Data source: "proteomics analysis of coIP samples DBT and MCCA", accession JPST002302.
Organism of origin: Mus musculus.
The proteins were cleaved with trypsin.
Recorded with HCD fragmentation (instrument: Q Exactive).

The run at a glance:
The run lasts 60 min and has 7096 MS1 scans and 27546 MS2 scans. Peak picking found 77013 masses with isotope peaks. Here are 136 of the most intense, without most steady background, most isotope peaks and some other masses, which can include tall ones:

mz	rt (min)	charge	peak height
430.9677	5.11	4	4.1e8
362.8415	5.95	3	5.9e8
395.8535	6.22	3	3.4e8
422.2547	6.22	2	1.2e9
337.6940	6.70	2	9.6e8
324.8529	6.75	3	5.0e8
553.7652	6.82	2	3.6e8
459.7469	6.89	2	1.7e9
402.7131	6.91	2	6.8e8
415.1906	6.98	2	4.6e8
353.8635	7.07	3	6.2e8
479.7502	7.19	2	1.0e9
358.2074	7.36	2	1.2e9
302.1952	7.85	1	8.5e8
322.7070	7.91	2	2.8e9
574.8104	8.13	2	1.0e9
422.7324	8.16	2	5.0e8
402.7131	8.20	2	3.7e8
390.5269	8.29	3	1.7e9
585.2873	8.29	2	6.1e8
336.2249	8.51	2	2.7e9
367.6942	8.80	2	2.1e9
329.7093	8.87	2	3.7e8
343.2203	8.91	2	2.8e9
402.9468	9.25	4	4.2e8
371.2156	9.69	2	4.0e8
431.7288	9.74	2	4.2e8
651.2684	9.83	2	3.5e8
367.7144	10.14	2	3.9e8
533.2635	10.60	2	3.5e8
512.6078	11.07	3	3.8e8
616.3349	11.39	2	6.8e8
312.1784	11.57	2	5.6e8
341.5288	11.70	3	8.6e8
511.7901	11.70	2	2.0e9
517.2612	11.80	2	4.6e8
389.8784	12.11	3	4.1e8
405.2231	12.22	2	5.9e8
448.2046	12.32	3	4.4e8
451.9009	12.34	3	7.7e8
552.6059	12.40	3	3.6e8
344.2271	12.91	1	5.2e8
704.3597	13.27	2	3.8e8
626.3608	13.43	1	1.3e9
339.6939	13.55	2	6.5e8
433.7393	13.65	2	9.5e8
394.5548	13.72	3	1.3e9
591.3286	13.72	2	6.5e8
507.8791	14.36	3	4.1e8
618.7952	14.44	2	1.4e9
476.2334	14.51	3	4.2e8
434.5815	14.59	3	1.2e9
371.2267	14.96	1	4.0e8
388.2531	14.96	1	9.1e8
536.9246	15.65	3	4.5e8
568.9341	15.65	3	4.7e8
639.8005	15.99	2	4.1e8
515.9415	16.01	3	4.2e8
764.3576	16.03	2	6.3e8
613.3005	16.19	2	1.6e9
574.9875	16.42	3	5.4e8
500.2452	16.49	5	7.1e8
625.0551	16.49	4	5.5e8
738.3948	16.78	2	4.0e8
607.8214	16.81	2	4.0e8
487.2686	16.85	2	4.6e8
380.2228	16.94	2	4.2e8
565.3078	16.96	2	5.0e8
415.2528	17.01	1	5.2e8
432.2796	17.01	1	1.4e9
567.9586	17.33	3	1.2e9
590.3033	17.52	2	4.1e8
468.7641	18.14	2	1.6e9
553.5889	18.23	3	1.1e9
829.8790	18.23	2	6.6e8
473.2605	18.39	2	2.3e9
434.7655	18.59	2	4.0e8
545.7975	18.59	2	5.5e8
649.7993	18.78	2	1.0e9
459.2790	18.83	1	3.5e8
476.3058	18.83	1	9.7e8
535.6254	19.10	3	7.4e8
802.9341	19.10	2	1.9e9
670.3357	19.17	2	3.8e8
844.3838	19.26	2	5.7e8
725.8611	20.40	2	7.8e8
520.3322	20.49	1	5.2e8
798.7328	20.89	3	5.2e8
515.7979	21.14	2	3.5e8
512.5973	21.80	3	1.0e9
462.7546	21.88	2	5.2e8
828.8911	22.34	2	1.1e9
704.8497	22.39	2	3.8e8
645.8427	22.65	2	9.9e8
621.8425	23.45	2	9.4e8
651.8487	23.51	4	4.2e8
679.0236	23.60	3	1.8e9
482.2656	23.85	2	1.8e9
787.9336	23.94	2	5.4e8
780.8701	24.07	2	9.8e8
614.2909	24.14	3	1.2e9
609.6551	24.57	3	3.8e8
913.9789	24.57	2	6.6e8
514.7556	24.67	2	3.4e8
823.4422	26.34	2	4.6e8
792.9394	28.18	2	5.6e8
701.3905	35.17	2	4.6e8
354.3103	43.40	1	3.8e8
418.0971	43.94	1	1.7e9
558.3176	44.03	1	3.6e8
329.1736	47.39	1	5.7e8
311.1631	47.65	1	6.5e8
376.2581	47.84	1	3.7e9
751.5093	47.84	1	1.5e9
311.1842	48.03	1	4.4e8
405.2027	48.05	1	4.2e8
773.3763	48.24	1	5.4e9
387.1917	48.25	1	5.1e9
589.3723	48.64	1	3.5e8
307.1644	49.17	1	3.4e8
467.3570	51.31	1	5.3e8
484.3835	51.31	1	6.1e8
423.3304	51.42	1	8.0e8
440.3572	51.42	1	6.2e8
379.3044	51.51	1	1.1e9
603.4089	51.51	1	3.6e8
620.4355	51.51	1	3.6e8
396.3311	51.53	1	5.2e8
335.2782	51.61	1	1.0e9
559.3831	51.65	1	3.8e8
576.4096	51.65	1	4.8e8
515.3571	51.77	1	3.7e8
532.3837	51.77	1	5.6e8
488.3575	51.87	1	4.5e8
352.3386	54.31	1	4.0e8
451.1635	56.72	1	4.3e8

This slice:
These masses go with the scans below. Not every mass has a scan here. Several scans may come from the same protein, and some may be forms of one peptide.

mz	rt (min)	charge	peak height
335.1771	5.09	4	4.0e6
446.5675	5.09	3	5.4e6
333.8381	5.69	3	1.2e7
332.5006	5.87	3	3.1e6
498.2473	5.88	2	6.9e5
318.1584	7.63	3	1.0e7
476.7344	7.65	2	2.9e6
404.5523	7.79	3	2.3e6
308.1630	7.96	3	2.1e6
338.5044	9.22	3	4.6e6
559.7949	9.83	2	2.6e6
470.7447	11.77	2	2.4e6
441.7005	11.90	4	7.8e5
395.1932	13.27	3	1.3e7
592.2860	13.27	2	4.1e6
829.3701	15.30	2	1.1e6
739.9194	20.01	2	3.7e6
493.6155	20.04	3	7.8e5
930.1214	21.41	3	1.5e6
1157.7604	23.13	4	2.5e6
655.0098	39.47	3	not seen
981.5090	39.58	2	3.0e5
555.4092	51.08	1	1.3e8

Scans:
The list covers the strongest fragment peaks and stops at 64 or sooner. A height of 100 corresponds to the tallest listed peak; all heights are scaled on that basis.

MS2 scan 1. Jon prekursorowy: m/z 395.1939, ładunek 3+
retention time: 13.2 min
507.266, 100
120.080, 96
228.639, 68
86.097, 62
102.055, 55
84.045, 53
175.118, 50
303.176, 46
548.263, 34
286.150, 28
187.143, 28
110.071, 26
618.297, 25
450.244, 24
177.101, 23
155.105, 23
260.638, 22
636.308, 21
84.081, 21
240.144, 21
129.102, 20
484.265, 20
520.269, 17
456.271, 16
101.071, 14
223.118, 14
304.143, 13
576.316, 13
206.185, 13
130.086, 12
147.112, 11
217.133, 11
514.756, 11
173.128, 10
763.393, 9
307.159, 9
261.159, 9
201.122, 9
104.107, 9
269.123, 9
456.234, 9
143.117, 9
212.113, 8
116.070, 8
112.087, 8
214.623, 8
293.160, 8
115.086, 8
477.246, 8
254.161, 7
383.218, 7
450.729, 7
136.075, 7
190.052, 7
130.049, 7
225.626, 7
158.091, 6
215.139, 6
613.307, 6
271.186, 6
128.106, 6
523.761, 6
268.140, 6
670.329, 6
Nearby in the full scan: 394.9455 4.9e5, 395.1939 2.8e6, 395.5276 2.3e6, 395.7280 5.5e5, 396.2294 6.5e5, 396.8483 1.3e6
Peptide call: M[Oxidation]RPFEGFQR - very high
Source protein: Heterogeneous nuclear ribonucleoprotein U-like protein 1 (Hnrnpul1, Q8VDM6)
Interpreted peaks: y1 at 175.118, y2 at 303.176, y3 at 450.244, y3(2+) at 225.626, y4 at 507.266, y5 at 636.308, b2 at 304.143, b4 at 548.263, y1-NH3 at 158.091, y2-NH3 at 286.150, y5-H2O at 618.297, b2-CH4SO at 240.144, b4-CH4SO at 484.265, b5-CH4SO at 613.307, b6-CH4SO at 670.329, a4 at 520.269, imm(E-H2O) at 84.045, imm(Q) at 101.071, imm(E) at 102.055, imm(R-NH3) at 112.087, imm(F) at 120.080

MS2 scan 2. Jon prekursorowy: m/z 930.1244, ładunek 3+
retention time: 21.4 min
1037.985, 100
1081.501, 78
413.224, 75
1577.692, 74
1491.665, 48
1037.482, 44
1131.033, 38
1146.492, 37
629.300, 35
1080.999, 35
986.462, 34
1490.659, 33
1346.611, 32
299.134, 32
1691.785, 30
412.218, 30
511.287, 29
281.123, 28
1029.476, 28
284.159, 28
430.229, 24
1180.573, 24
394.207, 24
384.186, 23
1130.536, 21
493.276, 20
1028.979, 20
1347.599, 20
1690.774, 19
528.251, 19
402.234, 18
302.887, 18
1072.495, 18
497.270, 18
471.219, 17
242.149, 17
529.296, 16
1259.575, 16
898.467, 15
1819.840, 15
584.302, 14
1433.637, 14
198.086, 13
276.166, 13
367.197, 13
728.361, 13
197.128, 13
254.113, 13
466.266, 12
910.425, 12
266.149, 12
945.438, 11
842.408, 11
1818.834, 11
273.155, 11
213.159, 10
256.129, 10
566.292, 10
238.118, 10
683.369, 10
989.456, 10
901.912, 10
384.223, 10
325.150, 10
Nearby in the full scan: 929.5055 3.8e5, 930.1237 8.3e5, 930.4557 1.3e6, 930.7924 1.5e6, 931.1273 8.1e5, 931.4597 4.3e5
Peptide call: GASTLVVSPSAQLSGSSLC[Carbamidomethyl]GSNVTDHTR - very high
Source protein: Muscular LMNA-interacting protein (Mlip, Q5FW52)
Interpreted peaks: y2 at 276.166, y3 at 413.224, y4 at 528.251, y5 at 629.300, y6 at 728.361, y7 at 842.408, y9 at 986.462, y10 at 1146.492, y11 at 1259.575, y12 at 1346.611, y13 at 1433.637, y14 at 1490.659, y15 at 1577.692, y16 at 1690.774, y17 at 1818.834, y18(2+) at 945.438, y20(2+) at 1037.482, y21(2+) at 1080.999, y22(2+) at 1130.536, b5 at 430.229, b6 at 529.296, b3-H2O at 198.086, b4-H2O at 299.134, b5-H2O at 412.218, b6-H2O at 511.287, a5 at 402.234, int LV at 213.159, int PSA-H2O at 238.118, int QL at 242.149, int PSA at 256.129, int VSP-H2O at 266.149, int VSP at 284.159, int PSAQ at 384.186, int PSAQL at 497.270, int PSAQLS at 584.302, y20(2+) M+1 at 1037.985, y21(2+) M+1 at 1081.501, y22(2+) M+1 at 1131.033, y14 M+1 at 1491.665, y16 M+1 at 1691.785, y17 M+1 at 1819.840

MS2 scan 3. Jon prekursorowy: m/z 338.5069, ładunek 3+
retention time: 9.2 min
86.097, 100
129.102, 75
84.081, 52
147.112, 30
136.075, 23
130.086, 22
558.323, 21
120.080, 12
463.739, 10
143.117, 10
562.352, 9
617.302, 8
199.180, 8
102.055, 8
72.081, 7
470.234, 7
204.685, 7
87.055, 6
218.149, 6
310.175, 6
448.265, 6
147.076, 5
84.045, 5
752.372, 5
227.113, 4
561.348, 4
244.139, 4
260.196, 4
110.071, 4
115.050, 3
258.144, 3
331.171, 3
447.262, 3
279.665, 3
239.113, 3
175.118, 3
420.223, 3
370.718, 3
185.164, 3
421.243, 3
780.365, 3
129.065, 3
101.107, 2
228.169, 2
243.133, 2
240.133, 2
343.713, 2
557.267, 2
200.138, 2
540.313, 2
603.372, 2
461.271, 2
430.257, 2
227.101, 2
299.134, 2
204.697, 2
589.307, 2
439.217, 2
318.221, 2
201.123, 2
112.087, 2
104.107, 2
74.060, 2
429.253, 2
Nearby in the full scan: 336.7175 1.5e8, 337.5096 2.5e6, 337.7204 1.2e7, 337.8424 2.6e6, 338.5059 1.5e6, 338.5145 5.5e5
Peptide call: SSRPEFYK - very high
Source protein: Plasminogen (Plg, P20918)
Interpreted peaks: y1 at 147.112, y1(2+) at 74.060, y2 at 310.175, y6(2+) at 420.223, y7(2+) at 463.739, b3 at 331.171, b5 at 557.267, y1-H2O at 129.102, y1-NH3 at 130.086, a2 at 147.076, int SRPE at 470.234, imm(E-H2O) at 84.045, imm(K-NH3) at 84.081, imm(K) at 101.107, imm(E) at 102.055, imm(R-NH3) at 112.087, imm(F) at 120.080, imm(Y) at 136.075

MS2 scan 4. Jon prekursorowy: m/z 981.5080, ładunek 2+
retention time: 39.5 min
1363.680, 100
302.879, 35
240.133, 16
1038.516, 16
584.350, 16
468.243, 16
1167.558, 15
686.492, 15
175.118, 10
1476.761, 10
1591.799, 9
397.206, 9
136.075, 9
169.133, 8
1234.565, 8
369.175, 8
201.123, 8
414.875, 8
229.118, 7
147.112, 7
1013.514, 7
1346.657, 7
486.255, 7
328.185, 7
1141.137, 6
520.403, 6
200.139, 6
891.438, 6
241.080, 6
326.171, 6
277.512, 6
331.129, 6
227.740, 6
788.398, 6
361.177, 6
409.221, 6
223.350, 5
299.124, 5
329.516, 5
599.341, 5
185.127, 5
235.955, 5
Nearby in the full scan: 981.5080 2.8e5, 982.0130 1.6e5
Peptide call: ASVLDLPVEFC[Carbamidomethyl]FPAQLR - very high
Source protein: Muscular LMNA-interacting protein (Mlip, Q5FW52)
Interpreted peaks: y1 at 175.118, y5 at 584.350, y8 at 1038.516, y9 at 1167.558, y11 at 1363.680, y12 at 1476.761, y13 at 1591.799, b5 at 486.255, b6 at 599.341, y11-NH3 at 1346.657, b3-H2O at 240.133, b5-H2O at 468.243, int LD-CO at 201.123, int LD at 229.118, int DLP at 326.171, int VLD at 328.185

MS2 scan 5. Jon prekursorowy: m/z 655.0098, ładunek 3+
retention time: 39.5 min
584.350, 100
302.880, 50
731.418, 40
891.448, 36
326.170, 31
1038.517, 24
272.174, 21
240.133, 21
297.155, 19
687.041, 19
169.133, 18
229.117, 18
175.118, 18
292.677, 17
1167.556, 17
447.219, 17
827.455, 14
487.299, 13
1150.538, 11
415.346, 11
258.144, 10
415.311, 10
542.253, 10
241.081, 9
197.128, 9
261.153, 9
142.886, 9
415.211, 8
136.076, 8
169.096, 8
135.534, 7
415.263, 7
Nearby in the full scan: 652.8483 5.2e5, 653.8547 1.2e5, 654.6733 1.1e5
Peptide call: ASVLDLPVEFC[Carbamidomethyl]FPAQLR as its M+1 isotope - very high
Source protein: Muscular LMNA-interacting protein (Mlip, Q5FW52)
Interpreted peaks: y1 at 175.118, y4 at 487.299, y5 at 584.350, y5(2+) at 292.677, y6 at 731.418, y7 at 891.448, y8 at 1038.517, y9 at 1167.556, b3 at 258.144, y9-NH3 at 1150.538, b3-H2O at 240.133, int PA at 169.096, int PV-CO at 169.133, int PV at 197.128, int LD at 229.117, int PAQ at 297.155, int DLP at 326.170

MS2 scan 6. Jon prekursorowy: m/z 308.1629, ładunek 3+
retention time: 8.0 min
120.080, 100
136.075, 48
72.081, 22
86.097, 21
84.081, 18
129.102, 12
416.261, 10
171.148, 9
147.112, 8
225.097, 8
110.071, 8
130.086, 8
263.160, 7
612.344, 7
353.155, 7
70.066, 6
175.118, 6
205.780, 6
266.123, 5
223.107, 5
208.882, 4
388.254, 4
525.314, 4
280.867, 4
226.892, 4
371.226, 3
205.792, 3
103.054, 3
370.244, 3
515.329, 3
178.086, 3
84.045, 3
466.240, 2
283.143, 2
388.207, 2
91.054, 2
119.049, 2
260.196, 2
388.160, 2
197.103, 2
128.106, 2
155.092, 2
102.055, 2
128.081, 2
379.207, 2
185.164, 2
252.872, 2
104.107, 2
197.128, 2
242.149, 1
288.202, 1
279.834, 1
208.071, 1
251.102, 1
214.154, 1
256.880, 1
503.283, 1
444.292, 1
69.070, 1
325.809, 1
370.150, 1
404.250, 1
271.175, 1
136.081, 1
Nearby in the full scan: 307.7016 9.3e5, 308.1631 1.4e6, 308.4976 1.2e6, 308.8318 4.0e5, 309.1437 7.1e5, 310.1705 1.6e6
Peptide call: FYSHQLK - very high
Source protein: Catenin alpha-3 (Ctnna3, Q65CL1)
Interpreted peaks: y1 at 147.112, y2 at 260.196, y3 at 388.254, y4 at 525.314, y4(2+) at 263.160, y5 at 612.344, y6(2+) at 388.207, y1-H2O at 129.102, y1-NH3 at 130.086, y3-H2O at 370.244, y3-NH3 at 371.226, a2 at 283.143, int SH-CO at 197.103, int QL-CO at 214.154, int YS-CO at 223.107, int SH at 225.097, int QL at 242.149, int YS at 251.102, int HQ at 266.123, int SHQ at 353.155, int YSH-H2O at 370.150, int HQL at 379.207, int YSH at 388.160, int SHQL at 466.240, imm(Q-NH3) at 84.045, imm(K-NH3) at 84.081, imm(L/I) at 86.097, imm(H) at 110.071, imm(F) at 120.080, imm(Y) at 136.075

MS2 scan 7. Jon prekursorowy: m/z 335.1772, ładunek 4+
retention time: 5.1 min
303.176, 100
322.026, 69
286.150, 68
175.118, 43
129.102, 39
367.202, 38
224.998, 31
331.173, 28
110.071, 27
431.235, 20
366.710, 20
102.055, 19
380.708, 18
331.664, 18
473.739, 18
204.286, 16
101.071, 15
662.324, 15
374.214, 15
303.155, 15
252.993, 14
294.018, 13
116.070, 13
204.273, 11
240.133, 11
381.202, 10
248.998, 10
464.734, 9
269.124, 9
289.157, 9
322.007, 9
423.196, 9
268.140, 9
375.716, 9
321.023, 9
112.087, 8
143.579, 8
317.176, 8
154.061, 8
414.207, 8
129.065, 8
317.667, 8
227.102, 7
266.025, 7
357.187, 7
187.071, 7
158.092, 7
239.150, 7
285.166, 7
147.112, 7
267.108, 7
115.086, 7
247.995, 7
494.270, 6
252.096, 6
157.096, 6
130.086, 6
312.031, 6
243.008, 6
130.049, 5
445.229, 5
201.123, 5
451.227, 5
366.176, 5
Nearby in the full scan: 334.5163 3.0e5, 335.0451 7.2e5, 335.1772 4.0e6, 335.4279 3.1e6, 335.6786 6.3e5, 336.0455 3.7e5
Peptide call: QKVEHGVEGAQR - high
Source protein: Junctophilin-2 (Jph2, Q9ET78)
Interpreted peaks: y1 at 175.118, y2 at 303.176, y3 at 374.214, y4 at 431.235, b8(3+) at 303.155, y1-NH3 at 158.092, y2-H2O at 285.166, y2-NH3 at 286.150, y2-NH3(2+) at 143.579, y3-NH3 at 357.187, y4-NH3 at 414.207, b2-H2O at 239.150, b2-NH3 at 240.133, b6-NH3 at 662.324, b6-H2O(2+) at 331.173, b6-NH3(2+) at 331.664, b7-H2O(2+) at 380.708, b7-NH3(2+) at 381.202, b8-H2O(2+) at 445.229, b9-H2O(2+) at 473.739, a1 at 101.071, int GA at 129.065, int GV-CO at 129.102, int GV at 157.096, int EG at 187.071, int EH at 267.108, int VEH at 366.176, int VEHG at 423.196, int KVEH at 494.270, imm(E) at 102.055, imm(H) at 110.071, imm(R-NH3) at 112.087

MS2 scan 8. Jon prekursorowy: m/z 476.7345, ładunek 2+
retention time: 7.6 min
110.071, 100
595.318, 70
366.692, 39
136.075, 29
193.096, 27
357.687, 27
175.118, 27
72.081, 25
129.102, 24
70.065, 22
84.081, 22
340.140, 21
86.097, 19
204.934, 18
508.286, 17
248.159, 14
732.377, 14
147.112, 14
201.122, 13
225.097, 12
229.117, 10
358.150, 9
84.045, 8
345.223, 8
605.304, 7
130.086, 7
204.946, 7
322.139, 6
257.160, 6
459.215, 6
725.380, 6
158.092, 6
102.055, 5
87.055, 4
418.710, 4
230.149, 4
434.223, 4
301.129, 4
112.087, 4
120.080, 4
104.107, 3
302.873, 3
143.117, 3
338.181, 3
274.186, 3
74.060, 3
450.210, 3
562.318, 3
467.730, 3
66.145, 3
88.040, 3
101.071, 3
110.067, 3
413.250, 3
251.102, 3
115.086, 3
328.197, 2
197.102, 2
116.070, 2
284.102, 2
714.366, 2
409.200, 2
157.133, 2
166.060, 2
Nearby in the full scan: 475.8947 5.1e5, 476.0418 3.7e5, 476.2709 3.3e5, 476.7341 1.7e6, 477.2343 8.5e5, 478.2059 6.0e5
Peptide call: GYHSYAVR - very high
Source protein: Junctophilin-2 (Jph2, Q9ET78)
Interpreted peaks: y1 at 175.118, y2 at 274.186, y3 at 345.223, y4 at 508.286, y5 at 595.318, y6 at 732.377, y6(2+) at 366.692, b3 at 358.150, y1-NH3 at 158.092, y2-NH3 at 257.160, y3-NH3 at 328.197, y6-H2O at 714.366, y6-H2O(2+) at 357.687, a2 at 193.096, parent-H2O(2+) at 467.730, int HS-CO at 197.102, int HS at 225.097, int SY at 251.102, int YH at 301.129, int SYA at 322.139, imm(V) at 72.081, imm(H) at 110.071, imm(R-NH3) at 112.087, imm(Y) at 136.075

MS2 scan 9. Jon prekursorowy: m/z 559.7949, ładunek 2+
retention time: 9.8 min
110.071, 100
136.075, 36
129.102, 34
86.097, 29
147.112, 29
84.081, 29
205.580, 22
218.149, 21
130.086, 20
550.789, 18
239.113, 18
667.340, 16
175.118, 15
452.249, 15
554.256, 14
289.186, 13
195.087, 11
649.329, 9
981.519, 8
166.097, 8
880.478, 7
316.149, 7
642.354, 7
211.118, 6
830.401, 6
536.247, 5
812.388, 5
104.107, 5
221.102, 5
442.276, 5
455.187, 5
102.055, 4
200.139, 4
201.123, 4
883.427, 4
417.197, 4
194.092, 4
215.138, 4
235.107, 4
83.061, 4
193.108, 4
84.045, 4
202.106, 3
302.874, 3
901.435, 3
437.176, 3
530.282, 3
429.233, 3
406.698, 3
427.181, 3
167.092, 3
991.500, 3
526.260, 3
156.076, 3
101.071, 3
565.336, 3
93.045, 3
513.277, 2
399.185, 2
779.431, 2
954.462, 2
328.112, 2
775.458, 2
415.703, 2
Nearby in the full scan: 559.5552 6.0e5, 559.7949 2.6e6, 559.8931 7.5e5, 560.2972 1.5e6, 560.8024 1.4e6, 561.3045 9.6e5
Peptide call: HTTDVIYAAK - very high
Source protein: Catenin alpha-3 (Ctnna3, Q65CL1)
Interpreted peaks: y1 at 147.112, y2 at 218.149, y3 at 289.186, y4 at 452.249, y5 at 565.336, y7 at 779.431, y8 at 880.478, y9 at 981.519, b2 at 239.113, b4 at 455.187, b5 at 554.256, b6 at 667.340, b7 at 830.401, b7(2+) at 415.703, b8 at 901.435, y1-H2O at 129.102, y1-NH3 at 130.086, y2-H2O at 200.139, y2-NH3 at 201.123, b2-H2O at 221.102, b4-H2O at 437.176, b5-H2O at 536.247, b6-H2O at 649.329, b7-H2O at 812.388, b7-H2O(2+) at 406.698, b8-H2O at 883.427, b9-H2O at 954.462, a2 at 211.118, a5 at 526.260, parent-H2O(2+) at 550.789, int YA at 235.107, int TDV at 316.149, int TTDV at 417.197, int TDVI at 429.233, imm(K-NH3) at 84.081, imm(L/I) at 86.097, imm(H) at 110.071, imm(Y) at 136.075

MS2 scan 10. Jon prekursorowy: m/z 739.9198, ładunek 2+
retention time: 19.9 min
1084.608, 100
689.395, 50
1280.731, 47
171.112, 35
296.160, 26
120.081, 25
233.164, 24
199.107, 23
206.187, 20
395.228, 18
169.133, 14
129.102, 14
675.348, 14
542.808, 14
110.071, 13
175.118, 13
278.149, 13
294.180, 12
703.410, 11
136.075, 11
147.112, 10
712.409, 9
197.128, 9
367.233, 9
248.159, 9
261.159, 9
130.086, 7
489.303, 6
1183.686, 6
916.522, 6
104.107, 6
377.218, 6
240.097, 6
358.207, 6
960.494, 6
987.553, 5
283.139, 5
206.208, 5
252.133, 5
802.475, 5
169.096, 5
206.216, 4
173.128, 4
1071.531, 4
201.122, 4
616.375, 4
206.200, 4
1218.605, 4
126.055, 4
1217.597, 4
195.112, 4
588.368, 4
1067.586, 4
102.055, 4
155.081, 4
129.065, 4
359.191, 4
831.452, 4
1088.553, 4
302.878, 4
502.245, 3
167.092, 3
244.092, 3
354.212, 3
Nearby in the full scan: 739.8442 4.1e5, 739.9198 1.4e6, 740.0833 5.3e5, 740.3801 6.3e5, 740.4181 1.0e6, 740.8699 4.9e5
Peptide call: TPPVPANVSGATVLR - very high
Source protein: Muscular LMNA-interacting protein (Mlip, Q5FW52)
Interpreted peaks: y1 at 175.118, y6 at 616.375, y7 at 703.410, y8 at 802.475, y9 at 916.522, y10 at 987.553, y11 at 1084.608, y11(2+) at 542.808, y12 at 1183.686, y13 at 1280.731, y14(2+) at 689.395, b2 at 199.107, b3 at 296.160, b4 at 395.228, y11-NH3 at 1067.586, b3-H2O at 278.149, b4-H2O at 377.218, a2 at 171.112, a4 at 367.233, int GA at 129.065, int PA at 169.096, int PV-CO at 169.133, int TV-CO at 173.128, int PP at 195.112, int PV at 197.128, int TV at 201.122, int PAN at 283.139, int PPV at 294.180

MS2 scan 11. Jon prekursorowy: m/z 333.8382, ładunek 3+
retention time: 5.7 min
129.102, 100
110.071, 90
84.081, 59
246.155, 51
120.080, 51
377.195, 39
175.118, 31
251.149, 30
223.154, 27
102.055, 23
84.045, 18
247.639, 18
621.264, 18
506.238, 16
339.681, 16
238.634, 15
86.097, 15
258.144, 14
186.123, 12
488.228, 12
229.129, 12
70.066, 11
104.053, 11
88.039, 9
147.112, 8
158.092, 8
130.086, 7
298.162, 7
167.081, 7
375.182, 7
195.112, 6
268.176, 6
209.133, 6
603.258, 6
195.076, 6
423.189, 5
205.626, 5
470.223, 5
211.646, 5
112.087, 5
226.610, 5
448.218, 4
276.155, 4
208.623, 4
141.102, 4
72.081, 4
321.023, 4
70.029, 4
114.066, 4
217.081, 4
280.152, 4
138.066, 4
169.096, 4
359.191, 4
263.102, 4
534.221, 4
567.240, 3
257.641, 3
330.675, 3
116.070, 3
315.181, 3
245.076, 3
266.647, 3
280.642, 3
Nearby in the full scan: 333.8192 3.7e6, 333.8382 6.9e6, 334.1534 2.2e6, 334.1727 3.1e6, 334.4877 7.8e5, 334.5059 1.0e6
Peptide call: HLKDEMAR - very high
Source protein: Desmin (Des, P31001)
Interpreted peaks: y1 at 175.118, y2 at 246.155, y3 at 377.195, y4 at 506.238, y5 at 621.264, y6(2+) at 375.182, b2 at 251.149, b4(2+) at 247.639, y1-NH3 at 158.092, y2-NH3 at 229.129, y4-H2O at 488.228, y5-H2O at 603.258, b4-H2O(2+) at 238.634, a2 at 223.154, int DE-CO at 217.081, int DE at 245.076, imm(E-H2O) at 84.045, imm(K-NH3) at 84.081, imm(L/I) at 86.097, imm(D) at 88.039, imm(E) at 102.055, imm(M) at 104.053, imm(H) at 110.071, imm(R-NH3) at 112.087

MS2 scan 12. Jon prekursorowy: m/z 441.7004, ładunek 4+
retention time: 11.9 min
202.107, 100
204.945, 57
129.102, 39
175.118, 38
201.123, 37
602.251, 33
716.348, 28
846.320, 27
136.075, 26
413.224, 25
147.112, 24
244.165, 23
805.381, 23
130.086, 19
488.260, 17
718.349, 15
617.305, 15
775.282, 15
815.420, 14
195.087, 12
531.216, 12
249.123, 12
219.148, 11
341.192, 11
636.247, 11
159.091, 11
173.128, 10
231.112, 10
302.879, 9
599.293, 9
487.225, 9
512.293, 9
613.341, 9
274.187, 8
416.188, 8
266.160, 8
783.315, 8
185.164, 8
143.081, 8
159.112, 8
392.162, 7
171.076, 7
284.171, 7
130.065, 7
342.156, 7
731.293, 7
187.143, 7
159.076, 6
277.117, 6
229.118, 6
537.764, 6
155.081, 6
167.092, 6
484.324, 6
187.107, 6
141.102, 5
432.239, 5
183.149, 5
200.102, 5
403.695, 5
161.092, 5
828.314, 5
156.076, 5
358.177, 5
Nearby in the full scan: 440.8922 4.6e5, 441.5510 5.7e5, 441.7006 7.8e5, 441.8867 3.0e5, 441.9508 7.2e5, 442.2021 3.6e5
Peptide call: ASRGDDEDISTEFGHK - very high
Source protein: Histidine-rich calcium-binding protein (Hrc, Q9WVE4)
Interpreted peaks: y1 at 147.112, y2 at 284.171, y3 at 341.192, y4 at 488.260, y5 at 617.305, y6 at 718.349, y7 at 805.381, b2 at 159.076, b5 at 487.225, b6 at 602.251, b7 at 731.293, b8 at 846.320, y1-H2O at 129.102, y1-NH3 at 130.086, y2-H2O at 266.160, y5-H2O at 599.293, b8-H2O at 828.314, int FGH at 342.156, int SRGD at 416.188

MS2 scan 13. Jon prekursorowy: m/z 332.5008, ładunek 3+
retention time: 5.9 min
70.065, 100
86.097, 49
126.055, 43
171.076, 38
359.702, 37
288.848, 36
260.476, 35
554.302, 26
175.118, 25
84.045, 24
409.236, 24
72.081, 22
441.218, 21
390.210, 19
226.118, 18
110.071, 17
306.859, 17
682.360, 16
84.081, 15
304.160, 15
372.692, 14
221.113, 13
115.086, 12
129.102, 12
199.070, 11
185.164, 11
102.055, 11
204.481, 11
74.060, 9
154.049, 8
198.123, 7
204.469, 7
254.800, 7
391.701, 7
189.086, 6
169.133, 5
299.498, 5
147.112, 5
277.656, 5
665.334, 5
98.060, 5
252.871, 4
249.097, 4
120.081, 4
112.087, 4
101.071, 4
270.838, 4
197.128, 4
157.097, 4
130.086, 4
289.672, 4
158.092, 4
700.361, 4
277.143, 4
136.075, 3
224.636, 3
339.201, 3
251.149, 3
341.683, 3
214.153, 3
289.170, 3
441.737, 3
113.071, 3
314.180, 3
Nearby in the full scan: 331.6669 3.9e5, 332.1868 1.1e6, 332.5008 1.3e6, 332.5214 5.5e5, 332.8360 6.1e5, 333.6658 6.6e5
Peptide call: ESPQLHER - very high
Source protein: Junctophilin-2 (Jph2, Q9ET78)
Interpreted peaks: y1 at 175.118, y2 at 304.160, y3 at 441.218, y3(2+) at 221.113, y4 at 554.302, y4(2+) at 277.656, y5 at 682.360, y5(2+) at 341.683, y6(2+) at 390.210, y6(3+) at 260.476, y1-NH3 at 158.092, y5-NH3 at 665.334, b2-H2O at 199.070, a1 at 102.055, a2 at 189.086, int PQ-CO at 198.123, int PQ at 226.118, int LH at 251.149, int PQL at 339.201, imm(P) at 70.065, imm(E-H2O) at 84.045, imm(L/I) at 86.097, imm(Q) at 101.071, imm(H) at 110.071, imm(R-NH3) at 112.087

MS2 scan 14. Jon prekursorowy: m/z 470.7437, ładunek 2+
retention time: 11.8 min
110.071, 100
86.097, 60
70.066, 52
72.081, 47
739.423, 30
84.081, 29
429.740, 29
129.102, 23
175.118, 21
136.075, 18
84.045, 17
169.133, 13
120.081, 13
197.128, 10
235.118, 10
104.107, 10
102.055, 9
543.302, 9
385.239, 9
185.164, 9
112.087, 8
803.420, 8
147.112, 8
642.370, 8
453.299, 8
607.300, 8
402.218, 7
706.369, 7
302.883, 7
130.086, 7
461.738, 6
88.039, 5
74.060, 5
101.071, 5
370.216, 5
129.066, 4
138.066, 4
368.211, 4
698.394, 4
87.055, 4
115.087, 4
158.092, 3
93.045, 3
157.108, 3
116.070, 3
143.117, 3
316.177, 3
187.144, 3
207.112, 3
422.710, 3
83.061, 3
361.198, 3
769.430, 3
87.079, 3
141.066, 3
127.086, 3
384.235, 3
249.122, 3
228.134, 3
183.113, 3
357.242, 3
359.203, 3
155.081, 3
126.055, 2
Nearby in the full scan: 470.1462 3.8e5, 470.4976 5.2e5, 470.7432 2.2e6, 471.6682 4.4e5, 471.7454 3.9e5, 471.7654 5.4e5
Peptide call: HPVVM[Oxidation]WR - very high
Source protein: Catenin alpha-3 (Ctnna3, Q65CL1)
Interpreted peaks: y1 at 175.118, y2 at 361.198, y4 at 607.300, y5 at 706.369, y6 at 803.420, y6(2+) at 402.218, b2 at 235.118, y1-H2O at 157.108, y1-NH3 at 158.092, y4-CH4SO at 543.302, y5-CH4SO at 642.370, y6-CH4SO at 739.423, y6-CH4SO(2+) at 370.216, b3-H2O at 316.177, parent-H2O(2+) at 461.738, imm(P) at 70.066, imm(V) at 72.081, imm(H) at 110.071, imm(R-NH3) at 112.087

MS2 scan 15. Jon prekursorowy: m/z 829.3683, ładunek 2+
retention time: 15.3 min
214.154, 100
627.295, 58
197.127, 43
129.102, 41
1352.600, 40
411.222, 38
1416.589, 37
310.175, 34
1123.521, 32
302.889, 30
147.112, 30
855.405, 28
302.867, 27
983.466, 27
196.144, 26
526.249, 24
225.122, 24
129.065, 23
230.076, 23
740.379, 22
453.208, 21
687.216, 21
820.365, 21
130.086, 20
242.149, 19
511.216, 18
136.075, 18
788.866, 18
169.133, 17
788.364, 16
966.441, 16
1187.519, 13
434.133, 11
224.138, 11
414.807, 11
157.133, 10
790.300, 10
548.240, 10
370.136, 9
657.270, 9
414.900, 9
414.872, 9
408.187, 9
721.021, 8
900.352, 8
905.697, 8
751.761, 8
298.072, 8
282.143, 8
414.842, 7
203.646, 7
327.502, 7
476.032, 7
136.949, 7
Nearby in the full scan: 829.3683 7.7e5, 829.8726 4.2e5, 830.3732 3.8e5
Peptide call: QIGGDGM[Oxidation]QDITDTYK - very high
Source protein: Coagulation factor XIII A chain (F13a1, Q8BH61)
Interpreted peaks: y1 at 147.112, y2 at 310.175, y3 at 411.222, y4 at 526.249, y5 at 627.295, y6 at 740.379, y7 at 855.405, y8 at 983.466, y10 at 1187.519, y13 at 1416.589, b2 at 242.149, y1-H2O at 129.102, y1-NH3 at 130.086, y8-NH3 at 966.441, y10-CH4SO at 1123.521, y13-CH4SO at 1352.600, b2-H2O at 224.138, b2-NH3 at 225.122, b3-NH3 at 282.143, b5-H2O at 453.208, b6-NH3 at 511.216, b7-H2O at 657.270, b9-H2O at 900.352, a2 at 214.154, parent-H2O(2+) at 820.365, int GGD at 230.076, imm(Y) at 136.075

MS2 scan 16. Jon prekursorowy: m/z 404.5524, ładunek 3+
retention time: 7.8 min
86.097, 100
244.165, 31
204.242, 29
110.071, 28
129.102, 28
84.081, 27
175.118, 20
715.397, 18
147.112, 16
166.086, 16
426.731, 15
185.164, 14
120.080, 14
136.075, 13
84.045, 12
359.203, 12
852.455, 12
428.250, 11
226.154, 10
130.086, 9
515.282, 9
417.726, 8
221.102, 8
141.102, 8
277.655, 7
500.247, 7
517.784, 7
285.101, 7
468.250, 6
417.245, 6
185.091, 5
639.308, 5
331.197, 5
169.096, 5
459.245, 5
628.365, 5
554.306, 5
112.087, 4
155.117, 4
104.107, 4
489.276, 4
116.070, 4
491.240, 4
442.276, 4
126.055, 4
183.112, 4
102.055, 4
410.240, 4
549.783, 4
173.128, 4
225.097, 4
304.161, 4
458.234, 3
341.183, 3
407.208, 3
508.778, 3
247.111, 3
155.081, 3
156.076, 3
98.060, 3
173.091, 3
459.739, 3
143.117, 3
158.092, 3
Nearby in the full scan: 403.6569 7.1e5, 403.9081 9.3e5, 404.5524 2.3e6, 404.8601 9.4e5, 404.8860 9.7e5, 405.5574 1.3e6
Peptide call: IVM[Oxidation]HSLSPSPK - very high
Source protein: Muscular LMNA-interacting protein (Mlip, Q5FW52)
Interpreted peaks: y1 at 147.112, y2 at 244.165, y3 at 331.197, y4 at 428.250, y5 at 515.282, y6 at 628.365, y7 at 715.397, y8 at 852.455, y8(2+) at 426.731, y9(2+) at 500.247, y10(2+) at 549.783, y1-H2O at 129.102, y1-NH3 at 130.086, y2-H2O at 226.154, y4-H2O at 410.240, y8-H2O(2+) at 417.726, y9-CH4SO(2+) at 468.250, y9-H2O(2+) at 491.240, y10-CH4SO(2+) at 517.784, a2 at 185.164, int SP at 185.091, int HS at 225.097, int VM[Oxidation] at 247.111, int M[Oxidation]H at 285.101, imm(K-NH3) at 84.081, imm(L/I) at 86.097, imm(H) at 110.071

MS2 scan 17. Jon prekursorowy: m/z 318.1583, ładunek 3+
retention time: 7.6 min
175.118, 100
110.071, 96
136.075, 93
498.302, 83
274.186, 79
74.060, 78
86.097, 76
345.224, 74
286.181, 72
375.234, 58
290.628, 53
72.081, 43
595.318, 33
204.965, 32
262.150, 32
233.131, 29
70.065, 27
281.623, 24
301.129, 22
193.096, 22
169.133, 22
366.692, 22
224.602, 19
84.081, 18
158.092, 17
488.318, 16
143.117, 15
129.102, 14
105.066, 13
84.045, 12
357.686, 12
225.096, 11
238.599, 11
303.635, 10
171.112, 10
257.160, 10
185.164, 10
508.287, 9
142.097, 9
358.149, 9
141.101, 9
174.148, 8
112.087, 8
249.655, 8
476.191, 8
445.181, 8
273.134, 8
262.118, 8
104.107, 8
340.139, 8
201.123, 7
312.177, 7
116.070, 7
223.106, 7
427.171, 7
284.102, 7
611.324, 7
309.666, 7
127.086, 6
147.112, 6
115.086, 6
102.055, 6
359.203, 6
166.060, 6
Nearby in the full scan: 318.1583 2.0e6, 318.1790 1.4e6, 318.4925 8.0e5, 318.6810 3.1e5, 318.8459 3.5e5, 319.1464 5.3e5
The same neutral mass as scan 8, at another charge and at about the same time. Recurring here: scan 8's b3, y1, y2, y3, y4, y5 and y6(2+).
Peptide call: GYHSYAVR - very high
Source protein: Junctophilin-2 (Jph2, Q9ET78)
Interpreted peaks: y1 at 175.118, y2 at 274.186, y3 at 345.224, y4 at 508.287, y5 at 595.318, y6(2+) at 366.692, b3 at 358.149, b4 at 445.181, y1-NH3 at 158.092, y2-NH3 at 257.160, y6-H2O(2+) at 357.686, b4-H2O at 427.171, a2 at 193.096, int AV-CO at 143.117, int AV at 171.112, int HS at 225.096, int YH-CO at 273.134, int YH at 301.129, imm(V) at 72.081, imm(H) at 110.071, imm(R-NH3) at 112.087, imm(Y) at 136.075

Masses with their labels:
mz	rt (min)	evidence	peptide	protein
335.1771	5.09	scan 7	QKVEHGVEGAQR	Jph2
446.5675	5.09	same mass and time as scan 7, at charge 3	QKVEHGVEGAQR	Jph2
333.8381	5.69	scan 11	HLKDEMAR	Des
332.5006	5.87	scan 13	ESPQLHER	Jph2
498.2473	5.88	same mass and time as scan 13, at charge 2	ESPQLHER	Jph2
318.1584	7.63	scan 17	GYHSYAVR	Jph2
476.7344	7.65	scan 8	GYHSYAVR	Jph2
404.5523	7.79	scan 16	IVM[Oxidation]HSLSPSPK	Mlip
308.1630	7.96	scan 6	FYSHQLK	Ctnna3
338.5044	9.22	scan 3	SSRPEFYK	Plg
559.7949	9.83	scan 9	HTTDVIYAAK	Ctnna3
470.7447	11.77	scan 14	HPVVM[Oxidation]WR	Ctnna3
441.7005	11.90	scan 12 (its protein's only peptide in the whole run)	ASRGDDEDISTEFGHK	Hrc (rests on one peptide)
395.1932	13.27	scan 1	M[Oxidation]RPFEGFQR	Hnrnpul1
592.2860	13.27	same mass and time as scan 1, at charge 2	M[Oxidation]RPFEGFQR	Hnrnpul1
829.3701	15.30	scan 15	QIGGDGM[Oxidation]QDITDTYK	F13a1
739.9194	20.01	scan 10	TPPVPANVSGATVLR	Mlip
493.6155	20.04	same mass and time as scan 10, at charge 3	TPPVPANVSGATVLR	Mlip
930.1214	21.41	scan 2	GASTLVVSPSAQLSGSSLC[Carbamidomethyl]GSNVTDHTR	Mlip
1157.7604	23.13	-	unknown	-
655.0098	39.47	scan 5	ASVLDLPVEFC[Carbamidomethyl]FPAQLR as its M+1 isotope	Mlip
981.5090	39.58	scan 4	ASVLDLPVEFC[Carbamidomethyl]FPAQLR	Mlip
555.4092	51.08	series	probably a PEG-type polymer or detergent, one of a series with steps of C2H4O	-

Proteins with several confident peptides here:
- Scans 2, 4, 5, 10 and 16: 4 peptides of Muscular LMNA-interacting protein (Mlip, Q5FW52). These scans cover residues 225-239, 274-301, 347-357 and 751-767 of its 967 residues.
- Scans 6, 9 and 14: 3 peptides of Catenin alpha-3 (Ctnna3, Q65CL1). These scans cover residues 727-736, 774-780 and 843-849 of its 895 residues.
- Scans 7, 8, 13 and 17: 3 peptides of Junctophilin-2 (Jph2, Q9ET78). These scans cover residues 358-369, 461-468 and 558-565 of its 696 residues.